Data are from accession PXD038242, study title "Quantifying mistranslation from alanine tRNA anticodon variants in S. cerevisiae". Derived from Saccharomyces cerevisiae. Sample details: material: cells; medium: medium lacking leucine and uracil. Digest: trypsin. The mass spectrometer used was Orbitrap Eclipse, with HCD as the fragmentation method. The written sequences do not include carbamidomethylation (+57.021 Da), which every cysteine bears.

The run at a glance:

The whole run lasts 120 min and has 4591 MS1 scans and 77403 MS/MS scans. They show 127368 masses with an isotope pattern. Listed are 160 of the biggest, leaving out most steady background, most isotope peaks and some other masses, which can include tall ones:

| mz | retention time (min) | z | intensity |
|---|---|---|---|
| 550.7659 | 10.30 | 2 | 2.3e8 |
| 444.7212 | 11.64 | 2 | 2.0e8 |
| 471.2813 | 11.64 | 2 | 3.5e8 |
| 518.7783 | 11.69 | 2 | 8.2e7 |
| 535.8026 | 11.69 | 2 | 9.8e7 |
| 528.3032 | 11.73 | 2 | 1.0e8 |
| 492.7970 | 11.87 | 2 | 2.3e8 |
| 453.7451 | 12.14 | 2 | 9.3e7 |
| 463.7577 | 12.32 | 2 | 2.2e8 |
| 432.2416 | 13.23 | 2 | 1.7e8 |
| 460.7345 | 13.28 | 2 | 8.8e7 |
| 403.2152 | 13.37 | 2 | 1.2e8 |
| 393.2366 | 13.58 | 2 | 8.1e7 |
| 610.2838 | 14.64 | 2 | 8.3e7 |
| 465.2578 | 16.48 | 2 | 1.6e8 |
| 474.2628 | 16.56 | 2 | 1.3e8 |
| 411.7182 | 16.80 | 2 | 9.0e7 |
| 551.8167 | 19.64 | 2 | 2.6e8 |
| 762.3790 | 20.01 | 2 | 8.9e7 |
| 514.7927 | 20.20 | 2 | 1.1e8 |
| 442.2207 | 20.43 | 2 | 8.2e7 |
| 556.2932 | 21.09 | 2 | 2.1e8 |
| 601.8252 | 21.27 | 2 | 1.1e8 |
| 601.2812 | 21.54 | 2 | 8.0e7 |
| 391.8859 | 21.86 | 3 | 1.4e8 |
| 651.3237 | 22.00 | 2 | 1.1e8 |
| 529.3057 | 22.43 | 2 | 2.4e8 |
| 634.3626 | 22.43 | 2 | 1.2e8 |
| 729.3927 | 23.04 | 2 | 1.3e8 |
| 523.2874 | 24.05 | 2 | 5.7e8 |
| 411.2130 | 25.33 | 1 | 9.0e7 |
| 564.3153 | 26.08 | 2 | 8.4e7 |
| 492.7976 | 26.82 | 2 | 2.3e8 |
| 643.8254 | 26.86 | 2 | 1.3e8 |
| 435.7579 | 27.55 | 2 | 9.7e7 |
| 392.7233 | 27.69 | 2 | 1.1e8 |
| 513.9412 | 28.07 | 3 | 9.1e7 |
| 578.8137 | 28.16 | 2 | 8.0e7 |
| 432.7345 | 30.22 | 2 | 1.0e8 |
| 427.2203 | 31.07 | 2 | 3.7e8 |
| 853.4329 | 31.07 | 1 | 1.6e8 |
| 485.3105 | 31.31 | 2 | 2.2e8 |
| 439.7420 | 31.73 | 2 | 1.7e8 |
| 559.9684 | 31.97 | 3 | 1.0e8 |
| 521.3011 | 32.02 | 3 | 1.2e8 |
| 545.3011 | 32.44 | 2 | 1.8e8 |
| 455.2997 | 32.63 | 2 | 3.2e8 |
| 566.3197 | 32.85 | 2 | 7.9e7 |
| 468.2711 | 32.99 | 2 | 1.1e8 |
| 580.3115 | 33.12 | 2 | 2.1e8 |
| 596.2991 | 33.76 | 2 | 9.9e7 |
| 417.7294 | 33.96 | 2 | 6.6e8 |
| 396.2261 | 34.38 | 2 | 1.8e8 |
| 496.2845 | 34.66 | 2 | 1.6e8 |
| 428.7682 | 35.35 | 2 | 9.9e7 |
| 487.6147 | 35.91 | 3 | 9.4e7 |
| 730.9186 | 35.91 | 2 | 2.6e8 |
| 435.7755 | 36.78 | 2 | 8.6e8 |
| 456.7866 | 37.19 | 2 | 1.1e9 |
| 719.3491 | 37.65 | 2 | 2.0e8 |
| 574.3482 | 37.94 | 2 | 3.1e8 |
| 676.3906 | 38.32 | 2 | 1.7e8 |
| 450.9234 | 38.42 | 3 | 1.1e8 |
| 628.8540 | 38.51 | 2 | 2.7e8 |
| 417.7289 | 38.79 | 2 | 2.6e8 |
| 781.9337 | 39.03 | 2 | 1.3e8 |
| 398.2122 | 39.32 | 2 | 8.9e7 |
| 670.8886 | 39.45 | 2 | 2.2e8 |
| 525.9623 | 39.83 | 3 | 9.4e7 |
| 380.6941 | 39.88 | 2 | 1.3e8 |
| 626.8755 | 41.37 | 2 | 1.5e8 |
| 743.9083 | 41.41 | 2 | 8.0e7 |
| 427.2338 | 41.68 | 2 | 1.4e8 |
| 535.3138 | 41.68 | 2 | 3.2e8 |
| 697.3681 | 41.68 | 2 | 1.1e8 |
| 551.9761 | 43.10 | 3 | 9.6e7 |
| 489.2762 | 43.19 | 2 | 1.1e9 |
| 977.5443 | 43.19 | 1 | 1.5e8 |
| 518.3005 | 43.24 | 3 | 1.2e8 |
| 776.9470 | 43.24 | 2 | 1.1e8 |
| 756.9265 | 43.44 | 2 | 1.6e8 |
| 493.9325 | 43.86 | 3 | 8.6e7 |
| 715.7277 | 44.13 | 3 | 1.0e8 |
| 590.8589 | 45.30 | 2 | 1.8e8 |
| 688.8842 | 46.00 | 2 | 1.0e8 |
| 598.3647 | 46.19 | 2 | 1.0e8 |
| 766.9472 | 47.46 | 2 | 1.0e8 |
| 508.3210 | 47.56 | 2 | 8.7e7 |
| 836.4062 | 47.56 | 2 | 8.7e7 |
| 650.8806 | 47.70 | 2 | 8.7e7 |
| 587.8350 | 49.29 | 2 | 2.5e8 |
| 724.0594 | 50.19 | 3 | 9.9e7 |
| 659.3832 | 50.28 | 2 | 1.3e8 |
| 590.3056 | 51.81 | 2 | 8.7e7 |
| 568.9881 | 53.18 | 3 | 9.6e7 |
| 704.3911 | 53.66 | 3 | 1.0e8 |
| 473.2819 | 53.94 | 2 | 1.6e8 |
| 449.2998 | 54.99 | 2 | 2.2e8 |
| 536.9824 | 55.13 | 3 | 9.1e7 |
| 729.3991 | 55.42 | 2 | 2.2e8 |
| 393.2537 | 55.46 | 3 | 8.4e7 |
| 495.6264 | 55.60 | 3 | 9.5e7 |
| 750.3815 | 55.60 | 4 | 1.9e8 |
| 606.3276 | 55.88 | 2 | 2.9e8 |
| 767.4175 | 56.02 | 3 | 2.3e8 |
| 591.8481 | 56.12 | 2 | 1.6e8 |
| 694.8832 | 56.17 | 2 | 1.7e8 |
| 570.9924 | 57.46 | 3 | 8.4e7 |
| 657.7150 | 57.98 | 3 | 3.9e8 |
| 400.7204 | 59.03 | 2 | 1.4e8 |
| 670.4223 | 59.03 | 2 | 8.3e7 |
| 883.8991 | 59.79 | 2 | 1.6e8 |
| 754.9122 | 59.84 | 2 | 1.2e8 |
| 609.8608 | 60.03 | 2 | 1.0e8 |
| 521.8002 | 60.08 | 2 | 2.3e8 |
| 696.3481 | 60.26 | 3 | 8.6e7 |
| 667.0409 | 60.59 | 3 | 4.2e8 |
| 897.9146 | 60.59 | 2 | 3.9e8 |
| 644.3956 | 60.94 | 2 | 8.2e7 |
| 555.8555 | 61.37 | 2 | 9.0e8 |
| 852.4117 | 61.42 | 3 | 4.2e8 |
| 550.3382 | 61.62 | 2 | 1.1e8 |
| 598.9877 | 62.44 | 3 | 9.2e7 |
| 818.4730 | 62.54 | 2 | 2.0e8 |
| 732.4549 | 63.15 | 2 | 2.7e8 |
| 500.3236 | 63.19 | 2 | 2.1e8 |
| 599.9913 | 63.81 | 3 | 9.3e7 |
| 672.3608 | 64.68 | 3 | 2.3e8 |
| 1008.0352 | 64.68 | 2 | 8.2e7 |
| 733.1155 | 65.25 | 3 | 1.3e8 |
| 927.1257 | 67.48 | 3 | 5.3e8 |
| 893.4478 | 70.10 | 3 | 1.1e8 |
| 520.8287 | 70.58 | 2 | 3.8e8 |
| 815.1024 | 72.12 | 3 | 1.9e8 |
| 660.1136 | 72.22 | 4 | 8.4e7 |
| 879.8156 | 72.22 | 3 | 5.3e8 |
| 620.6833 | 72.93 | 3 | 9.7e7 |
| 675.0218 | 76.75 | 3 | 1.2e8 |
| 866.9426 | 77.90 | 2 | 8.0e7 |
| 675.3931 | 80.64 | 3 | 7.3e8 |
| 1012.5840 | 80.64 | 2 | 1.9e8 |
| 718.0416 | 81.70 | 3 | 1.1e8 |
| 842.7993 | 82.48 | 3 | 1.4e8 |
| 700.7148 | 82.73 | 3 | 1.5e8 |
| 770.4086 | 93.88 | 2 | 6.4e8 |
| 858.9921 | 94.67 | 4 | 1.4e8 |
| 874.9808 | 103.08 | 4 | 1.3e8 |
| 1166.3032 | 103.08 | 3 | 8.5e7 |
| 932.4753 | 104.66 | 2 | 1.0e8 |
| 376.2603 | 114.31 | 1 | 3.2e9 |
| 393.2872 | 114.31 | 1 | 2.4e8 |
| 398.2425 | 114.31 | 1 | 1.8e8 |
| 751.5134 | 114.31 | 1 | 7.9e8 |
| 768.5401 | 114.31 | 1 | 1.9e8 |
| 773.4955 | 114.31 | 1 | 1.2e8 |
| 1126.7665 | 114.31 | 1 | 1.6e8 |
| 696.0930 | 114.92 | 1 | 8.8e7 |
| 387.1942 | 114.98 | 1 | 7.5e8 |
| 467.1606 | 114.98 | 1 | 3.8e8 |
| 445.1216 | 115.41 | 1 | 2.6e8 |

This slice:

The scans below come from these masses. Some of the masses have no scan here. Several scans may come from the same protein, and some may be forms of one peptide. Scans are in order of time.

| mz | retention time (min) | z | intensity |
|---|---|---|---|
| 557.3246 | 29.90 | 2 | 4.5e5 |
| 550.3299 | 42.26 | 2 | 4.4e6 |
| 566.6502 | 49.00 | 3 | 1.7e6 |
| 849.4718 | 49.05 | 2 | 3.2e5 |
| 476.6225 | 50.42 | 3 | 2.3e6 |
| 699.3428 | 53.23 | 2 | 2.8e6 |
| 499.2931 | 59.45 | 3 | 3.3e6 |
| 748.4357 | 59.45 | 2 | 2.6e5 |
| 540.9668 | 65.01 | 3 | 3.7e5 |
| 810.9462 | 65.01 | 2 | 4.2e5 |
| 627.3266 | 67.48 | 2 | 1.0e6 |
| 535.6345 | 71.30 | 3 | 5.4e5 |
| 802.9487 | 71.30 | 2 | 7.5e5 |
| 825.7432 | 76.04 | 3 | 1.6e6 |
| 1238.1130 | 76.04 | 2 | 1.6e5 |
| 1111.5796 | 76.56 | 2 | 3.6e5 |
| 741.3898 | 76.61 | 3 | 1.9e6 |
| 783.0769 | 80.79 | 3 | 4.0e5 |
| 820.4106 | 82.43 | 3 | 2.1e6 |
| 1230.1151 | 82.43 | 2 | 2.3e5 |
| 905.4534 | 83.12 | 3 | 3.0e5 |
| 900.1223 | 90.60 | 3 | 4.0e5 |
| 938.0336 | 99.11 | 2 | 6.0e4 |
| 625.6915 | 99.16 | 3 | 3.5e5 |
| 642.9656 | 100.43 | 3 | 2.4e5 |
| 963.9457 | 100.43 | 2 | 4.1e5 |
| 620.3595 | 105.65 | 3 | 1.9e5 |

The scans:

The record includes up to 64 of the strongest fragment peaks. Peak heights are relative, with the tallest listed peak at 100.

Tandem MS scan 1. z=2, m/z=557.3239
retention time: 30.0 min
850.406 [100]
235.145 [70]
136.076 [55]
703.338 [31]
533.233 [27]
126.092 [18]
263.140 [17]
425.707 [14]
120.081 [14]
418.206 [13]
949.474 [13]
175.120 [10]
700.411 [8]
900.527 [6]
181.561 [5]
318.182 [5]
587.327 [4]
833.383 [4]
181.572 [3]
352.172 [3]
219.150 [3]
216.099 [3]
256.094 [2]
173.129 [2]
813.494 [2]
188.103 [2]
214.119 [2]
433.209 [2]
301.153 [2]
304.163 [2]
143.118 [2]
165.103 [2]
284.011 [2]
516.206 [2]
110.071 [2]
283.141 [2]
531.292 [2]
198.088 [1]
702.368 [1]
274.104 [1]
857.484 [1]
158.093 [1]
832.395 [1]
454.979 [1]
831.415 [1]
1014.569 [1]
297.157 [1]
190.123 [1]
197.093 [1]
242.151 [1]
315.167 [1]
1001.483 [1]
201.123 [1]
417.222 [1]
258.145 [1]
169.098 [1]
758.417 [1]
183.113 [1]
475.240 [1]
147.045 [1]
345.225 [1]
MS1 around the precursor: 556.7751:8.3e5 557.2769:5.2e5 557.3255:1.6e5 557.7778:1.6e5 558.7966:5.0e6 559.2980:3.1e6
Sequence: VNSILK(ac)NGAR
Chance of being right: 90%
Other candidates: none found
Source protein: Vesicular-fusion protein SEC18 (SEC18, P18759)
Fragment matches:
| m/z | ion |
|---|---|
| 126.09 | imm(K(ac)-NH3) |
| 143.12 | imm(K(ac)) |
| 158.09 | y1-NH3 |
| 175.12 | y1 |
| 197.09 | b2-NH3 |
| 214.12 | b2 |
| 283.14 | b3-H2O |
| 301.15 | b3 |
| 417.22 | y4 |
| 587.33 | y5 |
| 700.41 | y6 |
| 813.49 | y7 |
| 900.53 | y8 |
| 1014.57 | y9 |

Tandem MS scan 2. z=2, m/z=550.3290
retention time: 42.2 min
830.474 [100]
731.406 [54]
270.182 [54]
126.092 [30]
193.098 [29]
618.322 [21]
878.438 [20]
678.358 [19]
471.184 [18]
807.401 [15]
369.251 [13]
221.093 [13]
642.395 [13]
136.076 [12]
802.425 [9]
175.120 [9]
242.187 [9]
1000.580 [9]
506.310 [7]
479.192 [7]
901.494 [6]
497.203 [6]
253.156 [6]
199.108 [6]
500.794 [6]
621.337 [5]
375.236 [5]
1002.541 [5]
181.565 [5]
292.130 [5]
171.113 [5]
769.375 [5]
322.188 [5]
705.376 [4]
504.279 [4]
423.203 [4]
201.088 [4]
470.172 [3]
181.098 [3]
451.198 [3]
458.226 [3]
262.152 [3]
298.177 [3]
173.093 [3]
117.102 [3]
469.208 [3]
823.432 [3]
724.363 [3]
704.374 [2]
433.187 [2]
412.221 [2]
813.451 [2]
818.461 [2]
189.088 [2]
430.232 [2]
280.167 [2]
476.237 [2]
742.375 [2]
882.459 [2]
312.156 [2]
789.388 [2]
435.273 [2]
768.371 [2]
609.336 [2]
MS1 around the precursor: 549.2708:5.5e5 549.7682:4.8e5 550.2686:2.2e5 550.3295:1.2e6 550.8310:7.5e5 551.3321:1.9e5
Sequence: VK(ac)VINELSR
Chance of being right: 99%
Other candidates: none found
Source protein: Vesicular-fusion protein SEC18 (SEC18, P18759)
Fragment matches:
| m/z | ion |
|---|---|
| 126.09 | imm(K(ac)-NH3) |
| 175.12 | y1 |
| 242.19 | a2 |
| 253.16 | b2-NH3 |
| 262.15 | y2 |
| 270.18 | b2 |
| 369.25 | b3 |
| 375.24 | y3 |
| 500.79 | y8^2 |
| 504.28 | y4 |
| 618.32 | y5 |
| 731.41 | y6 |
| 813.45 | y7-NH3 |
| 830.47 | y7 |
| 1000.58 | y8 |

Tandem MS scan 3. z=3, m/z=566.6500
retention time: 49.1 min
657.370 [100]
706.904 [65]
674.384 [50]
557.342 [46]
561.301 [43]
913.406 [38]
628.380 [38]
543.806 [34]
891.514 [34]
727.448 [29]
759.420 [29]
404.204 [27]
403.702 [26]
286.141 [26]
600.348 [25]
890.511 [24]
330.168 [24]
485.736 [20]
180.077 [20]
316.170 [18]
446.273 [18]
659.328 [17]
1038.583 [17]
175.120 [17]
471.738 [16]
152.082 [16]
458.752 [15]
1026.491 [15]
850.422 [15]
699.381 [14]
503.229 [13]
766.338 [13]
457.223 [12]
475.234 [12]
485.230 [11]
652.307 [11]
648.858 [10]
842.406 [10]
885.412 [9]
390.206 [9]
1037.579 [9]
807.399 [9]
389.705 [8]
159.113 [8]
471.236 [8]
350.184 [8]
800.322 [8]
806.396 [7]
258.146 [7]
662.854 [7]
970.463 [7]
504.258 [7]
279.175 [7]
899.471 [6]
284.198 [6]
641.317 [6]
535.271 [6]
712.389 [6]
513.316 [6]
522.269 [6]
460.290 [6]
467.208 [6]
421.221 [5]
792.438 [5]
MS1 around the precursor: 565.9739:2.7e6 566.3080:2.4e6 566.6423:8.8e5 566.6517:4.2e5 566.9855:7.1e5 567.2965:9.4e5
Sequence: DGLVNLK(ac)SSNSLRPR
Chance of being right: 99%
Other candidates: none found
Source protein: Vesicular-fusion protein SEC18 (SEC18, P18759)
Fragment matches:
| m/z | ion |
|---|---|
| 175.12 | y1 |
| 258.15 | a3 |
| 286.14 | b3 |
| 458.75 | y8^2 |
| 543.81 | y9^2 |
| 600.35 | y10^2 |
| 648.86 | y11-NH3^2 |
| 657.37 | y11^2 |
| 706.90 | y12^2 |
| 899.47 | y8-NH3 |

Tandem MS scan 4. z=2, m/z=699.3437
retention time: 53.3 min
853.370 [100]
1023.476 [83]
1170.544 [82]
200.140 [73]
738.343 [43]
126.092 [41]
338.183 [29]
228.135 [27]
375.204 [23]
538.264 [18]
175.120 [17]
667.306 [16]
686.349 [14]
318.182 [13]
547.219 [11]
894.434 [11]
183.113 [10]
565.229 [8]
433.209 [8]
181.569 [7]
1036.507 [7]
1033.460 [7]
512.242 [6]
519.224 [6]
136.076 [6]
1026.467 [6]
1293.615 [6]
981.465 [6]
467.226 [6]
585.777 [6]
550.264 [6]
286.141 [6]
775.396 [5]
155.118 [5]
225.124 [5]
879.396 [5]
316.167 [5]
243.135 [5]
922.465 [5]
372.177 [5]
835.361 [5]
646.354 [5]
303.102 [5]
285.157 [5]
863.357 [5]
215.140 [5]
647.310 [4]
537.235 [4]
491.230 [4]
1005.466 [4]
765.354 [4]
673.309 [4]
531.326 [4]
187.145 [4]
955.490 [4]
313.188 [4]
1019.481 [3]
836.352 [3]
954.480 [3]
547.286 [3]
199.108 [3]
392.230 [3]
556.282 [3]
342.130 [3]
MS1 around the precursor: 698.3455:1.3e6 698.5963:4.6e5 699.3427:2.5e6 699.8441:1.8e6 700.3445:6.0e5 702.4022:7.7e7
Sequence: NLFK(ac)DAEAEYR
Chance of being right: 99%
Other candidates: none found
Source protein: Vesicular-fusion protein SEC18 (SEC18, P18759)
Fragment matches:
| m/z | ion |
|---|---|
| 126.09 | imm(K(ac)-NH3) |
| 136.08 | imm(Y) |
| 175.12 | y1 |
| 200.14 | a2 |
| 228.14 | b2 |
| 286.14 | internal-K(ac)D |
| 318.18 | internal-FK(ac) |
| 338.18 | y2 |
| 375.20 | b3 |
| 433.21 | internal-FK(ac)D |
| 467.23 | y3 |
| 512.24 | y8^2 |
| 538.26 | y4 |
| 585.78 | y9^2 |
| 667.31 | y5 |
| 738.34 | y6 |
| 835.36 | y7-H2O |
| 836.35 | y7-NH3 |
| 853.37 | y7 |
| 1005.47 | y8-H2O |
| 1023.48 | y8 |
| 1170.54 | y9 |

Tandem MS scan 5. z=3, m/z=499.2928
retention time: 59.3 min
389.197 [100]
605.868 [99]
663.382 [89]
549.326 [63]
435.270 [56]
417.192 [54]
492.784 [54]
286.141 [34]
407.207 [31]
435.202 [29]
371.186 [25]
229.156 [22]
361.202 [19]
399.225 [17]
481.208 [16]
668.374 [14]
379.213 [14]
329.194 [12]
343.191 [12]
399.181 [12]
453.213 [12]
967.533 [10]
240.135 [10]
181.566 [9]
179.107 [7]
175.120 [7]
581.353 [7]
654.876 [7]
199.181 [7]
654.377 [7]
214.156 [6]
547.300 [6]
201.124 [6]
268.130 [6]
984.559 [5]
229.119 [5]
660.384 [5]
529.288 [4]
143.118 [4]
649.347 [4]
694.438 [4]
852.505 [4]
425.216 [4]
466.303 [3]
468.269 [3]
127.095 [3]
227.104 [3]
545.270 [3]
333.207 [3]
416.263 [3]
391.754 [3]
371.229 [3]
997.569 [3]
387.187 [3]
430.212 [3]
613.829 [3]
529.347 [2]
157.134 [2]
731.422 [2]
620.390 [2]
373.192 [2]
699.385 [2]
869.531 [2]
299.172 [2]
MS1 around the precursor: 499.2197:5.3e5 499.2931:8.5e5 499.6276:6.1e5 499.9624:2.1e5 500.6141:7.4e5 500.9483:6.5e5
Sequence: K(ac)DLIDSALLRPGR
Chance of being right: 99%
Other candidates: none found
Source protein: Vesicular-fusion protein SEC18 (SEC18, P18759)
Fragment matches:
| m/z | ion |
|---|---|
| 143.12 | a1 |
| 175.12 | y1 |
| 201.12 | internal-DL-CO |
| 229.12 | internal-DL |
| 268.13 | b2-H2O |
| 286.14 | b2 |
| 329.19 | y3 |
| 371.23 | a3 |
| 387.19 | internal-IDSA |
| 391.75 | y7^2 |
| 399.23 | b3 |
| 435.27 | y8^2 |
| 468.27 | y4-NH3 |
| 492.78 | y9^2 |
| 549.33 | y10^2 |
| 581.35 | y5-NH3 |
| 605.87 | y11^2 |
| 654.38 | y12-H2O^2 |
| 654.88 | y12-H2O^2 13C |
| 663.38 | y12^2 |
| 694.44 | y6-NH3 |
| 852.51 | y8-NH3 |
| 869.53 | y8 |
| 967.53 | y9-NH3 |
| 984.56 | y9 |

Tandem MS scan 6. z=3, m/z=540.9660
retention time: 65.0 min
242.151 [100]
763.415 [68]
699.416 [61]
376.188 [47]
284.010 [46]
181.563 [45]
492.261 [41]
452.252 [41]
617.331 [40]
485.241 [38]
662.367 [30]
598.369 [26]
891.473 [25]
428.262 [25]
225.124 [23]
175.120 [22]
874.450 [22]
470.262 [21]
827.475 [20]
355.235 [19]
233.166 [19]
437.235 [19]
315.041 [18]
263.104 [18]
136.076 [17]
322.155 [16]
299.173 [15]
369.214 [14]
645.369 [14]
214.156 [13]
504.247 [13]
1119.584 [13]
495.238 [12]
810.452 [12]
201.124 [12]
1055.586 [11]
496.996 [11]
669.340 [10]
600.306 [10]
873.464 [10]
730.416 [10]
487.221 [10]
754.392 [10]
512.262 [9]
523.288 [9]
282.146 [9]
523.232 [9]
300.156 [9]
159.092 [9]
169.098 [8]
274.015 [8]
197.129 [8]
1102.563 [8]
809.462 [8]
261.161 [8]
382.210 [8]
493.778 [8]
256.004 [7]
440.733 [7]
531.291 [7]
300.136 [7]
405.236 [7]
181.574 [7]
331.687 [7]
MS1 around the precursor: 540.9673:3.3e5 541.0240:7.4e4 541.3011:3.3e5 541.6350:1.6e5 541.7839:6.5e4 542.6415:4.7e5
Sequence: LQIFDIQTK(ac)K(ac)M(ox)R
Chance of being right: 90%
Other candidates: none found
Source protein: Vesicular-fusion protein SEC18 (SEC18, P18759)
Fragment matches:
| m/z | ion |
|---|---|
| 175.12 | y1 |
| 214.16 | a2 |
| 225.12 | b2-NH3 |
| 233.17 | internal-IF-CO |
| 242.15 | b2 |
| 261.16 | internal-IF |
| 263.10 | internal-FD |
| 322.16 | y2 |
| 331.69 | y4^2 |
| 355.24 | b3 |
| 376.19 | internal-IFD |
| 382.21 | y5^2 |
| 428.26 | y3-CH4SO |
| 437.24 | y6-H2O^2 |
| 492.26 | y3 |
| 493.78 | y7-H2O^2 |
| 504.25 | internal-QIFD |
| 598.37 | y4-CH4SO |
| 600.31 | b5-NH3 |
| 617.33 | b5 |
| 662.37 | y4 |
| 699.42 | y5-CH4SO |
| 730.42 | b6 |
| 763.42 | y5 |
| 827.48 | y6-CH4SO |
| 873.46 | y6-H2O |
| 874.45 | y6-NH3 |
| 891.47 | y6 |
| 1055.59 | y8-CH4SO |
| 1102.56 | y8-NH3 |
| 1119.58 | y8 |

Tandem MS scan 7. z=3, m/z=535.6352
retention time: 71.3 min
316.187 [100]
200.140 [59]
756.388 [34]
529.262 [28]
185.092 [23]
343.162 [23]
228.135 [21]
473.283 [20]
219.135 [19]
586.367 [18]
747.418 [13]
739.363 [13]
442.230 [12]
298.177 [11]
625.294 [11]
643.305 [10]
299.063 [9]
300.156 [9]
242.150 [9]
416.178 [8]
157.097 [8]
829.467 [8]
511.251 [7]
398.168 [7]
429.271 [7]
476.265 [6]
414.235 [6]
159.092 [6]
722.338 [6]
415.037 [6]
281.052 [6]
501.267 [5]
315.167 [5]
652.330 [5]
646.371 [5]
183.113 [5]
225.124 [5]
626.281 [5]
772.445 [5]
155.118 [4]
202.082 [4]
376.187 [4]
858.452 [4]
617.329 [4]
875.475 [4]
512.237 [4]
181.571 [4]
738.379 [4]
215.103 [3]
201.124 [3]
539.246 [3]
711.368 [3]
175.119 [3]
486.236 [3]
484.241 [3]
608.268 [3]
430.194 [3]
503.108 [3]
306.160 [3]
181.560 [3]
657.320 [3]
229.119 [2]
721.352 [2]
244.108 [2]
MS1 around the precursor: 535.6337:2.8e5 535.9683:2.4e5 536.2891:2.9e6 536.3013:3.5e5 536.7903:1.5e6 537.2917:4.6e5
Sequence: LQIFDIQTK(ac)K(ac)MR
Chance of being right: 40%
Other candidates: none found
Source protein: Vesicular-fusion protein SEC18 (SEC18, P18759), if the peptide is right
Fragment matches:
| m/z | ion |
|---|---|
| 175.12 | y1 |
| 225.12 | b2-NH3 |
| 242.15 | b2 |
| 306.16 | y2 |
| 476.27 | y3 |
| 617.33 | b5 |
| 646.37 | y4 |
| 747.42 | y5 |
| 858.45 | y6-NH3 |
| 875.48 | y6 |

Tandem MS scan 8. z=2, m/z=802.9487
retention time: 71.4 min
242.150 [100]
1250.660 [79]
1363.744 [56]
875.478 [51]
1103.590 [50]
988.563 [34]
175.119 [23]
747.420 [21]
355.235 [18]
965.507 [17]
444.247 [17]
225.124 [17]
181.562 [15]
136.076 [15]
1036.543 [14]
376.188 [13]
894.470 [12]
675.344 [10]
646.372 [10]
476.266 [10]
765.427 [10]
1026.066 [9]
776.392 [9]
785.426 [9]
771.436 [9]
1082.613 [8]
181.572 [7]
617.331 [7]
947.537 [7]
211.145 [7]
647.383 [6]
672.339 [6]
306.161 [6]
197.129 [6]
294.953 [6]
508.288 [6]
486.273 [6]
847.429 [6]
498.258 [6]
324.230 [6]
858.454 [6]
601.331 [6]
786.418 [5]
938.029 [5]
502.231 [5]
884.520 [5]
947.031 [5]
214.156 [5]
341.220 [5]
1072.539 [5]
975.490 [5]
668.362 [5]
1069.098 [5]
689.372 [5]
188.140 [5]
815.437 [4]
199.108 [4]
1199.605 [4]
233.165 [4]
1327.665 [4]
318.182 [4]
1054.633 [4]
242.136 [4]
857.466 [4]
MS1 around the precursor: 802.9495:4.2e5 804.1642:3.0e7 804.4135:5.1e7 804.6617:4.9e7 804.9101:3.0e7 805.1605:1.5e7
Against scan 6, the neutral mass is about 15.99 Da lighter. Shared peaks include scan 6's b2, b3, b5 and y1. Moved by the same mass: that scan's y2 to 306.16, y3 to 476.27, y4 to 646.37, y5 to 747.42, y6 to 875.48.
Sequence: LQIFDIQTK(ac)K(ac)MR
Chance of being right: 90%
Other candidates: none found
Source protein: Vesicular-fusion protein SEC18 (SEC18, P18759)
Fragment matches:
| m/z | ion |
|---|---|
| 175.12 | y1 |
| 214.16 | a2 |
| 225.12 | b2-NH3 |
| 242.15 | b2 |
| 306.16 | y2 |
| 341.22 | internal-K(ac)K(ac) |
| 355.24 | b3 |
| 376.19 | internal-IFD |
| 476.27 | y3 |
| 486.27 | y7-NH3^2 |
| 617.33 | b5 |
| 646.37 | y4 |
| 747.42 | y5 |
| 857.47 | y6-H2O |
| 858.45 | y6-NH3 |
| 875.48 | y6 |
| 988.56 | y7 |
| 1103.59 | y8 |
| 1250.66 | y9 |
| 1363.74 | y10 |

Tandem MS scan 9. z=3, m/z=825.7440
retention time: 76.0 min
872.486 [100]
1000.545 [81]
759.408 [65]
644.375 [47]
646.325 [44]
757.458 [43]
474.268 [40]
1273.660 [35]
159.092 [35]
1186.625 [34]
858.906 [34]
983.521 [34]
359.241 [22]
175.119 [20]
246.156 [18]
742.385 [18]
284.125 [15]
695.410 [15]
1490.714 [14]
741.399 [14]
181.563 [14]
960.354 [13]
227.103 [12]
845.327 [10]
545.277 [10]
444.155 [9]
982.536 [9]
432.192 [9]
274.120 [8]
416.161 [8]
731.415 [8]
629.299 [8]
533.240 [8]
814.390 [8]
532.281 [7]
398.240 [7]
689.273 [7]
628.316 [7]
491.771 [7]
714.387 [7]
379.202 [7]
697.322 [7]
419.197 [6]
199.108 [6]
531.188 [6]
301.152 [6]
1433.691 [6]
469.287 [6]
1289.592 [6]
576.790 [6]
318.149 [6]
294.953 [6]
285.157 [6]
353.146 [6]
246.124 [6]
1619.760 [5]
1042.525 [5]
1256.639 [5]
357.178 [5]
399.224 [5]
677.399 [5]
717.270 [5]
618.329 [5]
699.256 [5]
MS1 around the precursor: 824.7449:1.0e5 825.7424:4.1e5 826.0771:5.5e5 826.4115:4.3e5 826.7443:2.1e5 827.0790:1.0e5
Sequence: ITM(ox)K(ac)NLPEGCSWQDLK(ac)DLAR
Chance of being right: 90%
Other candidates: none found
Source protein: Serine/arginine (SR)-type shuttling mRNA binding protein NPL3 (NPL3, Q01560)
Fragment matches:
| m/z | ion |
|---|---|
| 159.09 | imm(W) |
| 175.12 | y1 |
| 199.11 | internal-PE-CO |
| 227.10 | internal-PE |
| 246.12 | internal-SW-CO |
| 246.16 | y2 |
| 274.12 | internal-SW |
| 284.13 | internal-PEG |
| 285.16 | internal-K(ac)N |
| 318.15 | internal-M(ox)K(ac) |
| 357.18 | internal-QDL |
| 359.24 | y3 |
| 398.24 | internal-K(ac)NL |
| 399.22 | internal-DLK(ac) |
| 419.20 | internal-TM(ox)K(ac) |
| 432.19 | internal-M(ox)K(ac)N |
| 444.16 | internal-PEGC |
| 474.27 | y4 |
| 491.77 | y8-H2O^2 |
| 531.19 | internal-PEGCS |
| 532.28 | b4 |
| 533.24 | internal-TM(ox)K(ac)N |
| 545.28 | internal-M(ox)K(ac)NL |
| 618.33 | a5 |
| 628.32 | b5-H2O |
| 629.30 | b5-NH3 |
| 644.38 | y5 |
| 646.33 | b5 |
| 695.41 | b6-CH4SO |
| 717.27 | internal-PEGCSW |
| 731.42 | a6 |
| 741.40 | b6-H2O |
| 742.39 | b6-NH3 |
| 757.46 | y6 |
| 759.41 | b6 |
| 858.91 | y14^2 |
| 872.49 | y7 |
| 982.54 | y8-H2O |
| 983.52 | y8-NH3 |
| 1000.55 | y8 |
| 1042.53 | b9 |
| 1186.63 | y9 |
| 1256.64 | y10-NH3 |
| 1273.66 | y10 |
| 1289.59 | b11 |
| 1433.69 | y11 |
| 1490.71 | y12 |
| 1619.76 | y13 |

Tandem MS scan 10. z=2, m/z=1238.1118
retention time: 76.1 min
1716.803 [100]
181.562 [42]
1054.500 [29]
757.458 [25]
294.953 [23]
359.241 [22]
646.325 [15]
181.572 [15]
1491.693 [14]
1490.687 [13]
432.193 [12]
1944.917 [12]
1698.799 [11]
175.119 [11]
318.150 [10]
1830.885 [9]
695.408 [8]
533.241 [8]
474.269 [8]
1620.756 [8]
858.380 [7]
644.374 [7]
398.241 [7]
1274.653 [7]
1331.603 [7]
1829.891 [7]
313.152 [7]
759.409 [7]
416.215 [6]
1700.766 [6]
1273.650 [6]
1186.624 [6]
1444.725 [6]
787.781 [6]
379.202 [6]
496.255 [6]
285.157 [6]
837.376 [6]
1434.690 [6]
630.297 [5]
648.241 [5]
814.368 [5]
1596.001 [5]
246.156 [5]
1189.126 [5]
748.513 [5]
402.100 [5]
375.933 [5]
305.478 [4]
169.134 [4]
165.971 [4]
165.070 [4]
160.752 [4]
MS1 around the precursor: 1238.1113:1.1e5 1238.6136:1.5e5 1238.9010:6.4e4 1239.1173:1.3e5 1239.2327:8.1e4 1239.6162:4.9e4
The same neutral mass as scan 9, at another charge and at about the same time. The peaks in common include that scan's y1, y2, y3, y4, y5, y6, y9 and y10.
Sequence: ITM(ox)K(ac)NLPEGCSWQDLK(ac)DLAR
Chance of being right: 85%
Other candidates: none found
Source protein: Serine/arginine (SR)-type shuttling mRNA binding protein NPL3 (NPL3, Q01560)
Fragment matches:
| m/z | ion |
|---|---|
| 175.12 | y1 |
| 246.16 | y2 |
| 285.16 | internal-K(ac)N |
| 318.15 | internal-M(ox)K(ac) |
| 359.24 | y3 |
| 398.24 | internal-K(ac)NL |
| 432.19 | internal-M(ox)K(ac)N |
| 474.27 | y4 |
| 533.24 | internal-TM(ox)K(ac)N |
| 644.37 | y5 |
| 646.33 | b5 |
| 695.41 | b6-CH4SO |
| 757.46 | y6 |
| 759.41 | b6 |
| 1186.62 | y9 |
| 1273.65 | y10 |
| 1274.65 | y10 13C |
| 1698.80 | y14-H2O |
| 1716.80 | y14 |
| 1829.89 | y15 |
| 1830.89 | y15 13C |

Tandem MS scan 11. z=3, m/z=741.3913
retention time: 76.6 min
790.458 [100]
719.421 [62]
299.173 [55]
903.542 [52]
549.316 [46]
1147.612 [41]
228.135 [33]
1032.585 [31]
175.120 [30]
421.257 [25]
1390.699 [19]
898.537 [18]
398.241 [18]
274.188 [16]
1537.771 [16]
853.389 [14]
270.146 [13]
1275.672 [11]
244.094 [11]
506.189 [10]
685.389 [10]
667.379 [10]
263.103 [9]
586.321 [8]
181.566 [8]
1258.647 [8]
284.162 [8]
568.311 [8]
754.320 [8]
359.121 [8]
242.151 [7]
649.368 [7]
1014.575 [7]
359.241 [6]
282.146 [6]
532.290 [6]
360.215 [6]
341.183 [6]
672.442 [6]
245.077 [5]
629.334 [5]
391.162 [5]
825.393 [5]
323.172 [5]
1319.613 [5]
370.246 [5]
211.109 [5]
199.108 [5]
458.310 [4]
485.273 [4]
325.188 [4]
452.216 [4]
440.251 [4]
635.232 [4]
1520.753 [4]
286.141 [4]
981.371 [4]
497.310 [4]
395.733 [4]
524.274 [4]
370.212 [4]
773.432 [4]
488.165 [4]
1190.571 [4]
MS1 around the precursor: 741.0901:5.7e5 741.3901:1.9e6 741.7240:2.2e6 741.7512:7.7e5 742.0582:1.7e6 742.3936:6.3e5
Sequence: GK(ac)AVSTVFDQDELAK(ac)QFVR
Chance of being right: 90%
Other candidates: none found
Source protein: Vesicular-fusion protein SEC18 (SEC18, P18759)
Fragment matches:
| m/z | ion |
|---|---|
| 175.12 | y1 |
| 211.11 | b2-NH3 |
| 228.14 | b2 |
| 242.15 | internal-K(ac)A |
| 244.09 | internal-DQ |
| 245.08 | internal-DE |
| 263.10 | internal-FD |
| 274.19 | y2 |
| 282.15 | b3-NH3 |
| 299.17 | b3 |
| 359.12 | internal-DQD |
| 360.22 | y5^2 |
| 370.21 | internal-AK(ac)Q |
| 370.25 | a4 |
| 391.16 | internal-FDQ |
| 395.73 | y6^2 |
| 398.24 | b4 |
| 421.26 | y3 |
| 485.27 | b5 |
| 488.17 | internal-DQDE |
| 506.19 | internal-FDQD |
| 532.29 | y4-NH3 |
| 549.32 | y4 |
| 568.31 | b6-H2O |
| 586.32 | b6 |
| 629.33 | y10-H2O^2 |
| 667.38 | b7-H2O |
| 685.39 | b7 |
| 719.42 | y5 |
| 773.43 | y6-NH3 |
| 790.46 | y6 |
| 903.54 | y7 |
| 1014.58 | y8-H2O |
| 1032.59 | y8 |
| 1147.61 | y9 |
| 1190.57 | b11 |
| 1258.65 | y10-NH3 |
| 1275.67 | y10 |
| 1319.61 | b12 |
| 1390.70 | y11 |
| 1520.75 | y12-NH3 |
| 1537.77 | y12 |

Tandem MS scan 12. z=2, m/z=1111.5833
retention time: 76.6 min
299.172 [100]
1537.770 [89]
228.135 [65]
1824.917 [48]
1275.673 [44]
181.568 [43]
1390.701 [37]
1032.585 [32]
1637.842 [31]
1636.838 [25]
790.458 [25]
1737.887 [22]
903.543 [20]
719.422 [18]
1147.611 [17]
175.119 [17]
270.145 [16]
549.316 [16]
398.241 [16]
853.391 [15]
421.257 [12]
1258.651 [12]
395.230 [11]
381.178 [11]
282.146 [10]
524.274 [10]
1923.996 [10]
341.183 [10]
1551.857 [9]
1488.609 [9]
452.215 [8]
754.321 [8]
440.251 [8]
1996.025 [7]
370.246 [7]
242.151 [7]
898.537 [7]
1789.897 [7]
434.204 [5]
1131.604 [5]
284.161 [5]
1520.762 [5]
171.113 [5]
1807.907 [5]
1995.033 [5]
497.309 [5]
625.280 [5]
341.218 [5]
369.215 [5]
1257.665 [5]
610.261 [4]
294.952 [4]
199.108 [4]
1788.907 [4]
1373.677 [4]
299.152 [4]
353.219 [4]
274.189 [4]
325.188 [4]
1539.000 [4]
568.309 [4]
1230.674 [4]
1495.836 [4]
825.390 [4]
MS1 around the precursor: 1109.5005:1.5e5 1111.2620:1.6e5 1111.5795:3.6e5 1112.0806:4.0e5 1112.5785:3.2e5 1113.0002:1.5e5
The same neutral mass as scan 11, at another charge and at about the same time. The peaks in common include that scan's y5, y6, y7, y8, y9, y10, y11 and y12.
Sequence: GK(ac)AVSTVFDQDELAK(ac)QFVR
Chance of being right: 90%
Other candidates: none found
Source protein: Vesicular-fusion protein SEC18 (SEC18, P18759)
Fragment matches:
| m/z | ion |
|---|---|
| 171.11 | internal-AV |
| 175.12 | y1 |
| 228.14 | b2 |
| 242.15 | internal-K(ac)A |
| 274.19 | y2 |
| 282.15 | b3-NH3 |
| 299.17 | b3 |
| 341.22 | internal-K(ac)AV |
| 370.25 | a4 |
| 398.24 | b4 |
| 421.26 | y3 |
| 549.32 | y4 |
| 568.31 | b6-H2O |
| 719.42 | y5 |
| 790.46 | y6 |
| 903.54 | y7 |
| 1032.59 | y8 |
| 1147.61 | y9 |
| 1257.67 | y10-H2O |
| 1258.65 | y10-NH3 |
| 1275.67 | y10 |
| 1373.68 | y11-NH3 |
| 1390.70 | y11 |
| 1537.77 | y12 |
| 1636.84 | y13 |
| 1637.84 | y13 13C |
| 1737.89 | y14 |
| 1807.91 | y15-NH3 |
| 1824.92 | y15 |
| 1924.00 | y16 |
| 1995.03 | y17 |
| 1996.03 | y17 13C |

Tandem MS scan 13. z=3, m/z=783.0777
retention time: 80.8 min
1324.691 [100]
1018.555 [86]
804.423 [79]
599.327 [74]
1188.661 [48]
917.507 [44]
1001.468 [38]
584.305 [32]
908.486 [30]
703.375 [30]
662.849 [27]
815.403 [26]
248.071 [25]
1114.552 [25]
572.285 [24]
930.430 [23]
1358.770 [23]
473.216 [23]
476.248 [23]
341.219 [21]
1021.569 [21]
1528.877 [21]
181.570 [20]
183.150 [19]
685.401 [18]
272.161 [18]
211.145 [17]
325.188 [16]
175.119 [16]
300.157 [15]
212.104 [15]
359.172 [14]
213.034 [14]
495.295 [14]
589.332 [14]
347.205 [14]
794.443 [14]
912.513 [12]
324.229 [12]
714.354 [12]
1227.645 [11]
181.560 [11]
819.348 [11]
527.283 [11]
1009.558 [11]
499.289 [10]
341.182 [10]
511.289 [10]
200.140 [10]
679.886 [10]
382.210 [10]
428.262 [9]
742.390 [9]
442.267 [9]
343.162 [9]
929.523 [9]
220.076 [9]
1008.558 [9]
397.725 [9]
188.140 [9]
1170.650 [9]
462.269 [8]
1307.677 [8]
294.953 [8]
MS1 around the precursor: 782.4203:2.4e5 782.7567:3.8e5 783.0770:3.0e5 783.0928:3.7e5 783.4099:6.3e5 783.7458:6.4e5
Sequence: SCPNFNVGIK(ac)K(ac)TLTNIETAR
Chance of being right: 90%
Other candidates: none found
Source protein: Vesicular-fusion protein SEC18 (SEC18, P18759)
Fragment matches:
| m/z | ion |
|---|---|
| 175.12 | y1 |
| 220.08 | a2 |
| 248.07 | b2 |
| 341.22 | internal-GIK(ac) |
| 347.21 | y3 |
| 359.17 | internal-PNF |
| 442.27 | internal-K(ac)K(ac)T |
| 473.22 | internal-PNFN |
| 476.25 | y4 |
| 572.29 | internal-PNFNV |
| 589.33 | y5 |
| 679.89 | y11^2 |
| 703.38 | y6 |
| 804.42 | y7 |
| 819.35 | b7 |
| 917.51 | y8 |
| 1018.56 | y9 |
| 1170.65 | y10-H2O |
| 1188.66 | y10 |
| 1358.77 | y11 |
| 1528.88 | y13 |

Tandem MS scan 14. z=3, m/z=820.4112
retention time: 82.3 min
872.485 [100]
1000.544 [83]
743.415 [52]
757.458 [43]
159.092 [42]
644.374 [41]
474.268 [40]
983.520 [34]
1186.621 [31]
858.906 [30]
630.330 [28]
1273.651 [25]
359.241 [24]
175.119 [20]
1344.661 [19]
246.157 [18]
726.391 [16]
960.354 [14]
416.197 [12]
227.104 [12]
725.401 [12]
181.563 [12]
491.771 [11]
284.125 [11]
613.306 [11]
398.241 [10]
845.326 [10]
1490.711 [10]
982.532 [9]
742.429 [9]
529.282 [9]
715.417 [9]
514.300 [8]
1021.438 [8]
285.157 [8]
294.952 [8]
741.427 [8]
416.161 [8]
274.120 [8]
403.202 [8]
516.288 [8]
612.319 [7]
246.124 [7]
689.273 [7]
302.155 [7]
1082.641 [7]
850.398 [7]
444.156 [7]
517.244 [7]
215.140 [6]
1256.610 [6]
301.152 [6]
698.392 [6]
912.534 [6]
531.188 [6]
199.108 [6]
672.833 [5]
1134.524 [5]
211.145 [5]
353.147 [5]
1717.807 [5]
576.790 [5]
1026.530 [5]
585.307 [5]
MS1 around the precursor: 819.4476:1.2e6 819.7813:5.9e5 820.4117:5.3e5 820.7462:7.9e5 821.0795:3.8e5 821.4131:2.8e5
Against scan 10, the neutral mass is about 16.00 Da lighter. Shared peaks include that scan's y1, y2, y3, y4, y5, y6, y9 and y10. Moved by the same mass: scan 10's b5 to 630.33, b6 to 743.42.
Sequence: ITMK(ac)NLPEGCSWQDLK(ac)DLAR
Chance of being right: 90%
Other candidates: none found
Source protein: Serine/arginine (SR)-type shuttling mRNA binding protein NPL3 (NPL3, Q01560)
Fragment matches:
| m/z | ion |
|---|---|
| 159.09 | imm(W) |
| 175.12 | y1 |
| 199.11 | internal-PE-CO |
| 211.15 | internal-LP |
| 215.14 | b2 |
| 227.10 | internal-PE |
| 246.12 | internal-SW-CO |
| 246.16 | y2 |
| 274.12 | internal-SW |
| 284.13 | internal-PEG |
| 285.16 | internal-K(ac)N |
| 302.16 | internal-MK(ac) |
| 359.24 | y3 |
| 398.24 | internal-K(ac)NL |
| 403.20 | internal-TMK(ac) |
| 416.20 | internal-MK(ac)N |
| 444.16 | internal-PEGC |
| 474.27 | y4 |
| 491.77 | y8-H2O^2 |
| 516.29 | b4 |
| 517.24 | internal-TMK(ac)N |
| 529.28 | internal-MK(ac)NL |
| 531.19 | internal-PEGCS |
| 585.31 | y9-NH3^2 |
| 612.32 | b5-H2O |
| 613.31 | b5-NH3 |
| 630.33 | b5 |
| 644.37 | y5 |
| 715.42 | a6 |
| 725.40 | b6-H2O |
| 726.39 | b6-NH3 |
| 743.42 | b6 |
| 757.46 | y6 |
| 850.40 | y14-NH3^2 |
| 858.91 | y14^2 |
| 872.49 | y7 |
| 982.53 | y8-H2O |
| 983.52 | y8-NH3 |
| 1000.54 | y8 |
| 1026.53 | b9 |
| 1186.62 | y9 |
| 1273.65 | y10 |
| 1490.71 | y12 |

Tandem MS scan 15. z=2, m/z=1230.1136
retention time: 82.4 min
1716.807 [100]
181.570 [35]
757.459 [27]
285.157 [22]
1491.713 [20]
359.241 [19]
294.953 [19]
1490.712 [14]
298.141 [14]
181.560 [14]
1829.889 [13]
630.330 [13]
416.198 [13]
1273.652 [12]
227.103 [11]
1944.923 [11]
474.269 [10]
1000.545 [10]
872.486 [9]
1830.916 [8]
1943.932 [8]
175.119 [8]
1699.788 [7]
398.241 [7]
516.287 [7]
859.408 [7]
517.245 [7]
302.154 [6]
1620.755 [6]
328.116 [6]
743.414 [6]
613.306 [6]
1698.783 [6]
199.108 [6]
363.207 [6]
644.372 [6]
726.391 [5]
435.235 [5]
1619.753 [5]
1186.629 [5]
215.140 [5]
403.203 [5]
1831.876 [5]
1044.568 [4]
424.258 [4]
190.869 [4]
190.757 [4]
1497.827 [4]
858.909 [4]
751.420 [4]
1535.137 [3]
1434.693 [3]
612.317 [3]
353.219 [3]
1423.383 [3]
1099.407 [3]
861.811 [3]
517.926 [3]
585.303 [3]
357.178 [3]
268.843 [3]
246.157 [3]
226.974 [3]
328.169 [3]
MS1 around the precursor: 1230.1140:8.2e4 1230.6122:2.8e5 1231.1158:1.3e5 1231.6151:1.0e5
The same neutral mass as scan 14, in a different charge state and at about the same time. Recurring here: that scan's y5, y6, y7, y8, y9, y10, y12 and y14^2.
Sequence: ITMK(ac)NLPEGCSWQDLK(ac)DLAR
Chance of being right: 90%
Other candidates: none found
Source protein: Serine/arginine (SR)-type shuttling mRNA binding protein NPL3 (NPL3, Q01560)
Fragment matches:
| m/z | ion |
|---|---|
| 175.12 | y1 |
| 199.11 | internal-PE-CO |
| 215.14 | b2 |
| 227.10 | internal-PE |
| 246.16 | y2 |
| 285.16 | internal-K(ac)N |
| 302.15 | internal-MK(ac) |
| 328.17 | b3-H2O |
| 357.18 | internal-QDL |
| 359.24 | y3 |
| 398.24 | internal-K(ac)NL |
| 403.20 | internal-TMK(ac) |
| 416.20 | internal-MK(ac)N |
| 474.27 | y4 |
| 516.29 | b4 |
| 517.25 | internal-TMK(ac)N |
| 612.32 | b5-H2O |
| 613.31 | b5-NH3 |
| 630.33 | b5 |
| 644.37 | y5 |
| 726.39 | b6-NH3 |
| 743.41 | b6 |
| 757.46 | y6 |
| 858.91 | y14^2 |
| 859.41 | y14^2 13C |
| 872.49 | y7 |
| 1000.55 | y8 |
| 1186.63 | y9 |
| 1273.65 | y10 |
| 1490.71 | y12 |
| 1491.71 | y12 13C |
| 1619.75 | y13 |
| 1620.76 | y13 13C |
| 1698.78 | y14-H2O |
| 1699.79 | y14-NH3 |
| 1716.81 | y14 |
| 1829.89 | y15 |
| 1943.93 | y16 |
| 1944.92 | y16 13C |

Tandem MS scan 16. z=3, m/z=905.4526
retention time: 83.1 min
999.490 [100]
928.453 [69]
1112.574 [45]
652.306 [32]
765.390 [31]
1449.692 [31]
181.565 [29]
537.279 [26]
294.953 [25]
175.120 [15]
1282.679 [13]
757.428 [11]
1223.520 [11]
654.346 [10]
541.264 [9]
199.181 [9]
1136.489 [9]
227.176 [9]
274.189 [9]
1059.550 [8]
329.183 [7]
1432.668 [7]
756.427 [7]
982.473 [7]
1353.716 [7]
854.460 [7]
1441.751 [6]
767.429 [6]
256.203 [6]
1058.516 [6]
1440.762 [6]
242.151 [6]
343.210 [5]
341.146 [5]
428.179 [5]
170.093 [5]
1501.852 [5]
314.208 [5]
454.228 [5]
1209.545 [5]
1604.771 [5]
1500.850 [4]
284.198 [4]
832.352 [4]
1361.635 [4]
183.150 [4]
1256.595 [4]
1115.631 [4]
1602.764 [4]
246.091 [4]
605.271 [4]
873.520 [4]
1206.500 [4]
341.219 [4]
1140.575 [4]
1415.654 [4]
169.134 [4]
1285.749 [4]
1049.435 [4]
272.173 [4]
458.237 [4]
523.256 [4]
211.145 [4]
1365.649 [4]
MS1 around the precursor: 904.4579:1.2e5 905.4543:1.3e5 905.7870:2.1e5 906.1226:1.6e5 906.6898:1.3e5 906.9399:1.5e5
Sequence: LISPNELSGM(ox)SESAK(ac)IAYIDNTFR
Chance of being right: 99%
Other candidates: none found
Source protein: Vesicular-fusion protein SEC18 (SEC18, P18759)
Fragment matches:
| m/z | ion |
|---|---|
| 175.12 | y1 |
| 199.18 | a2 |
| 227.18 | b2 |
| 242.15 | internal-AK(ac) |
| 256.20 | internal-K(ac)I-CO |
| 284.20 | internal-K(ac)I |
| 314.21 | b3 |
| 329.18 | internal-SAK(ac) |
| 341.15 | internal-PNE |
| 428.18 | internal-SPNE |
| 454.23 | internal-PNEL |
| 537.28 | y4 |
| 541.26 | internal-PNELS |
| 652.31 | y5 |
| 654.35 | b6 |
| 765.39 | y6 |
| 767.43 | b7 |
| 854.46 | b8 |
| 928.45 | y7 |
| 982.47 | y8-NH3 |
| 999.49 | y8 |
| 1058.52 | b10 |
| 1112.57 | y9 |
| 1256.60 | b12-H2O |
| 1282.68 | y10 |
| 1353.72 | y11 |
| 1361.64 | b13 |
| 1432.67 | b14 |
| 1440.76 | y12 |
| 1602.76 | b15 |

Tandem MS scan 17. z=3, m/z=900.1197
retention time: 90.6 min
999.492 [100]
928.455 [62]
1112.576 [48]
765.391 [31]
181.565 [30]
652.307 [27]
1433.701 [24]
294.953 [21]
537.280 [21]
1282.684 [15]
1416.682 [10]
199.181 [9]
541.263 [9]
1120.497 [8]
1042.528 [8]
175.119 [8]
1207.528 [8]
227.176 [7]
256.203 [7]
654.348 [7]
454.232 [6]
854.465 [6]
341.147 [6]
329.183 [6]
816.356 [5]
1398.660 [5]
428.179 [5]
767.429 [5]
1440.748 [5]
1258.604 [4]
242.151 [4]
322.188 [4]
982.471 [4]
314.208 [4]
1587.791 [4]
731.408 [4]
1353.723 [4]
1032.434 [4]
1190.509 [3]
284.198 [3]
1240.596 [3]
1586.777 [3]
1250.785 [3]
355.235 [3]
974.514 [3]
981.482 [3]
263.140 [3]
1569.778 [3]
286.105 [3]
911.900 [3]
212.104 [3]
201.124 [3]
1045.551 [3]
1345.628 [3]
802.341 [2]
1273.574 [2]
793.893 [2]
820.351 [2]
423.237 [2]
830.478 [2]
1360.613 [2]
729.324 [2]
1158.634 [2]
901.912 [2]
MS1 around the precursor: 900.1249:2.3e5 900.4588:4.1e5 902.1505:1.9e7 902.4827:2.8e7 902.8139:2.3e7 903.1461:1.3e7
Against scan 16, the neutral mass is about 16.00 Da lighter. Recurring here: scan 16's y5, y6, y7, y8, y9, y10, y11 and y12. Moved by the same mass: that scan's b10 to 1042.53, b13 to 1345.63, b14 to 1416.68, b15 to 1586.78.
Sequence: LISPNELSGMSESAK(ac)IAYIDNTFR
Chance of being right: 99%
Other candidates: none found
Source protein: Vesicular-fusion protein SEC18 (SEC18, P18759)
Fragment matches:
| m/z | ion |
|---|---|
| 175.12 | y1 |
| 199.18 | a2 |
| 201.12 | internal-IS |
| 212.10 | internal-PN |
| 227.18 | b2 |
| 242.15 | internal-AK(ac) |
| 256.20 | internal-K(ac)I-CO |
| 284.20 | internal-K(ac)I |
| 314.21 | b3 |
| 322.19 | y2 |
| 329.18 | internal-SAK(ac) |
| 341.15 | internal-PNE |
| 355.24 | internal-AK(ac)I |
| 423.24 | y3 |
| 428.18 | internal-SPNE |
| 454.23 | internal-PNEL |
| 537.28 | y4 |
| 541.26 | internal-PNELS |
| 652.31 | y5 |
| 654.35 | b6 |
| 765.39 | y6 |
| 767.43 | b7 |
| 793.89 | b15^2 |
| 854.47 | b8 |
| 928.46 | y7 |
| 981.48 | y8-H2O |
| 982.47 | y8-NH3 |
| 999.49 | y8 |
| 1042.53 | b10 |
| 1112.58 | y9 |
| 1240.60 | b12-H2O |
| 1258.60 | b12 |
| 1282.68 | y10 |
| 1345.63 | b13 |
| 1353.72 | y11 |
| 1398.66 | b14-H2O |
| 1416.68 | b14 |
| 1440.75 | y12 |
| 1586.78 | b15 |
| 1587.79 | b15 13C |

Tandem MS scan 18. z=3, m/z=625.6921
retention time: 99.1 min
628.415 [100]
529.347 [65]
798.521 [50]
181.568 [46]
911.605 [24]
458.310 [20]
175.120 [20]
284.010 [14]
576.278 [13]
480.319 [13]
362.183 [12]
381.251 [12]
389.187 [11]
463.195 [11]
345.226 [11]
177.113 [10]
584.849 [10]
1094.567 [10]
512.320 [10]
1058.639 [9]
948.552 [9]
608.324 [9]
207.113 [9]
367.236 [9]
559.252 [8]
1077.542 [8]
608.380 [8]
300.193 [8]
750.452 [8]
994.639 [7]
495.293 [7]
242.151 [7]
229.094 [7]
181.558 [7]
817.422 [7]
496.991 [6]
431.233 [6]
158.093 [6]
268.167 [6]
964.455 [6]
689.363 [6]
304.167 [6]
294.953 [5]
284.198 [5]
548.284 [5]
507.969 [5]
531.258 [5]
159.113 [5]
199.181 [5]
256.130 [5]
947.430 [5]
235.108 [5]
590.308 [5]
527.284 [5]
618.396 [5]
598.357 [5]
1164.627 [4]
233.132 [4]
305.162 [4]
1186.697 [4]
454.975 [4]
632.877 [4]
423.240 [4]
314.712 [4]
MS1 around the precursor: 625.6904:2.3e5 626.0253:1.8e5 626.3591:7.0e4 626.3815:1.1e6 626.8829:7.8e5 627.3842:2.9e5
Sequence: FSNNILQM(ox)LK(ac)VALK(ac)R
Chance of being right: 90%
Other candidates: none found
Source protein: Vesicular-fusion protein SEC18 (SEC18, P18759)
Fragment matches:
| m/z | ion |
|---|---|
| 158.09 | y1-NH3 |
| 175.12 | y1 |
| 207.11 | a2 |
| 229.09 | internal-NN |
| 235.11 | b2 |
| 242.15 | internal-LQ |
| 284.20 | internal-LK(ac) |
| 314.71 | y5^2 |
| 345.23 | y2 |
| 389.19 | internal-LQM(ox) |
| 431.23 | internal-M(ox)LK(ac) |
| 458.31 | y3 |
| 463.20 | b4 |
| 512.32 | y4-NH3 |
| 529.35 | y4 |
| 548.28 | a5 |
| 559.25 | b5-NH3 |
| 576.28 | b5 |
| 628.42 | y5 |
| 689.36 | b6 |
| 798.52 | y6 |
| 817.42 | b7 |
| 911.61 | y7 |
| 947.43 | b8-NH3 |
| 964.46 | b8 |
| 994.64 | y8-CH4SO |
| 1058.64 | y8 |
| 1077.54 | b9 |
| 1186.70 | y9 |

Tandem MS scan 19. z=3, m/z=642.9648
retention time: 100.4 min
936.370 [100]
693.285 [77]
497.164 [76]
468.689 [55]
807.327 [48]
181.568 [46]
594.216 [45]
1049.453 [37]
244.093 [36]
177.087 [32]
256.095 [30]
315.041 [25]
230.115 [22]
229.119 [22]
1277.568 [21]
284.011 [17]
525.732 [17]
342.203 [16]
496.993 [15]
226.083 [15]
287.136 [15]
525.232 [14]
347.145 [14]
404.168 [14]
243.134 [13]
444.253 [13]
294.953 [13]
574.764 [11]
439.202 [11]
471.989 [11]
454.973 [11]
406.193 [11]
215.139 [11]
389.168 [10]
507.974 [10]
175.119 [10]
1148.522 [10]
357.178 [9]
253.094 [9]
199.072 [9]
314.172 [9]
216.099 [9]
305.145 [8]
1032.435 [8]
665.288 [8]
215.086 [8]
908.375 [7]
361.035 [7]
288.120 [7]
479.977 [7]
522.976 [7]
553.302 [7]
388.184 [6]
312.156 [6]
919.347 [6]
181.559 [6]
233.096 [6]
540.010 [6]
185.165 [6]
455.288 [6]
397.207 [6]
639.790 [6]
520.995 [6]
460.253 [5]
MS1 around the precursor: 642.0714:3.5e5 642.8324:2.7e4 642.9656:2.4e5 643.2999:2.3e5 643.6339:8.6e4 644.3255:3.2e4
Sequence: HDEDPVNELVELMTQSA
Chance of being right: 99%
Other candidates: none found
Source protein: Vesicular-fusion protein SEC18 (SEC18, P18759)
Fragment matches:
| m/z | ion |
|---|---|
| 177.09 | y2 |
| 215.09 | internal-MT-H2O |
| 215.14 | internal-EL-CO |
| 216.10 | internal-QS |
| 226.08 | internal-NE-H2O |
| 229.12 | internal-VE |
| 230.12 | internal-TQ |
| 233.10 | internal-MT |
| 243.13 | internal-EL |
| 244.09 | internal-NE |
| 253.09 | b2 |
| 287.14 | y3-H2O |
| 288.12 | y3-NH3 |
| 305.15 | y3 |
| 312.16 | internal-DPV |
| 342.20 | internal-ELV |
| 347.15 | b6^2 |
| 357.18 | internal-NEL |
| 388.18 | y4-H2O |
| 389.17 | y4-NH3 |
| 404.17 | b7^2 |
| 406.19 | y4 |
| 455.29 | internal-LVEL |
| 468.69 | b8^2 |
| 497.16 | b4 |
| 525.23 | b9^2 |
| 525.73 | b9^2 13C |
| 553.30 | internal-PVNEL |
| 574.76 | b10^2 |
| 594.22 | b5 |
| 665.29 | a6 |
| 693.29 | b6 |
| 807.33 | b7 |
| 908.38 | a8 |
| 919.35 | b8-NH3 |
| 936.37 | b8 |
| 1032.44 | b9-NH3 |
| 1049.45 | b9 |
| 1148.52 | b10 |
| 1277.57 | b11 |

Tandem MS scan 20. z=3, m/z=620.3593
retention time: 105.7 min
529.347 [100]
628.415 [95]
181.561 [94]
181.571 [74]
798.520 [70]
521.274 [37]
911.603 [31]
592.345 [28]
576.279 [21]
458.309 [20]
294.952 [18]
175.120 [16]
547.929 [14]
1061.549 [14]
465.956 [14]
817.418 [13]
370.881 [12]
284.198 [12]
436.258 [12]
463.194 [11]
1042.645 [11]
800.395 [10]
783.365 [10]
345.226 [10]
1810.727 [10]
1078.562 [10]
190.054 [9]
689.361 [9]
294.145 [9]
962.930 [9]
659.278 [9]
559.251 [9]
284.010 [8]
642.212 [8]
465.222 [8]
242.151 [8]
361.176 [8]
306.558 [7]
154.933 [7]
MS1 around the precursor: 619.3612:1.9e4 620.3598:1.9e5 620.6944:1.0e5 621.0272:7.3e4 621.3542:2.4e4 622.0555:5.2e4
Against scan 18, the neutral mass is about 16.00 Da lighter. Recurring here: that scan's b7, y1, y2, y3, y4, y5, y6 and y7. Shifted by that mass: that scan's b9 to 1061.55, y8 to 1042.65.
Sequence: FSNNILQMLK(ac)VALK(ac)R
Chance of being right: 90%
Other candidates: none found
Source protein: Vesicular-fusion protein SEC18 (SEC18, P18759)
Fragment matches:
| m/z | ion |
|---|---|
| 175.12 | y1 |
| 242.15 | internal-LQ |
| 284.20 | internal-LK(ac) |
| 345.23 | y2 |
| 458.31 | y3 |
| 463.19 | b4 |
| 529.35 | y4 |
| 559.25 | b5-NH3 |
| 576.28 | b5 |
| 628.42 | y5 |
| 689.36 | b6 |
| 798.52 | y6 |
| 800.40 | b7-NH3 |
| 817.42 | b7 |
| 911.60 | y7 |
| 1042.65 | y8 |
| 1061.55 | b9 |

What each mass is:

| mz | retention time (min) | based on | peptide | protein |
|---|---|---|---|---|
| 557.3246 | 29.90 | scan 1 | VNSILK(ac)NGAR | SEC18 |
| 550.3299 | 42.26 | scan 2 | VK(ac)VINELSR | SEC18 |
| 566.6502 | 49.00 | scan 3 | DGLVNLK(ac)SSNSLRPR | SEC18 |
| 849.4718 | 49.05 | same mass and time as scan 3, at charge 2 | DGLVNLK(ac)SSNSLRPR | SEC18 |
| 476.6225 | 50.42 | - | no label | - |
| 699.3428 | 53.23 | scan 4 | NLFK(ac)DAEAEYR | SEC18 |
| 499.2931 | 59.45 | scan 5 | K(ac)DLIDSALLRPGR | SEC18 |
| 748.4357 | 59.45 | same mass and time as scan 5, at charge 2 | K(ac)DLIDSALLRPGR | SEC18 |
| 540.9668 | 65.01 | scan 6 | LQIFDIQTK(ac)K(ac)M(ox)R | SEC18 |
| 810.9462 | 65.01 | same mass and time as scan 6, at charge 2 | LQIFDIQTK(ac)K(ac)M(ox)R | SEC18 |
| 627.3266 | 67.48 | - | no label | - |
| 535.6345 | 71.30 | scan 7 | LQIFDIQTK(ac)K(ac)MR (only a guess) | SEC18, if the peptide is right |
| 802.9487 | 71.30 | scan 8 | LQIFDIQTK(ac)K(ac)MR | SEC18 |
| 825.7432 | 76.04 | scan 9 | ITM(ox)K(ac)NLPEGCSWQDLK(ac)DLAR | NPL3 |
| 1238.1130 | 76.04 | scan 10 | ITM(ox)K(ac)NLPEGCSWQDLK(ac)DLAR | NPL3 |
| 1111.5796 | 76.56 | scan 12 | GK(ac)AVSTVFDQDELAK(ac)QFVR | SEC18 |
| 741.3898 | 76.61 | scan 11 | GK(ac)AVSTVFDQDELAK(ac)QFVR | SEC18 |
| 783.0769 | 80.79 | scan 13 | SCPNFNVGIK(ac)K(ac)TLTNIETAR | SEC18 |
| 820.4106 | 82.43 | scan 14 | ITMK(ac)NLPEGCSWQDLK(ac)DLAR | NPL3 |
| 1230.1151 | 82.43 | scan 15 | ITMK(ac)NLPEGCSWQDLK(ac)DLAR | NPL3 |
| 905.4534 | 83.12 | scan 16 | LISPNELSGM(ox)SESAK(ac)IAYIDNTFR | SEC18 |
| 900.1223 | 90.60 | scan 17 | LISPNELSGMSESAK(ac)IAYIDNTFR | SEC18 |
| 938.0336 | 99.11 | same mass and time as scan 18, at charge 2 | FSNNILQM(ox)LK(ac)VALK(ac)R | SEC18 |
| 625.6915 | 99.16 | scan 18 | FSNNILQM(ox)LK(ac)VALK(ac)R | SEC18 |
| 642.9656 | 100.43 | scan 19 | HDEDPVNELVELMTQSA | SEC18 |
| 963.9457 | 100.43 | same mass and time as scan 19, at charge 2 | HDEDPVNELVELMTQSA | SEC18 |
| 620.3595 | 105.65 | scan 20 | FSNNILQMLK(ac)VALK(ac)R | SEC18 |

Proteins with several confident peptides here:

- Scans 1, 2, 3, 4, 5, 6, 8, 11, 12, 13, 16, 17, 18, 19 and 20: 11 peptides of Vesicular-fusion protein SEC18 (SEC18, P18759). These scans cover residues 127-145, 211-225, 325-335, 397-409, 425-436, 535-544, 588-611, 639-653 and 713-758 of its 758 residues. Scan 7 may belong here too.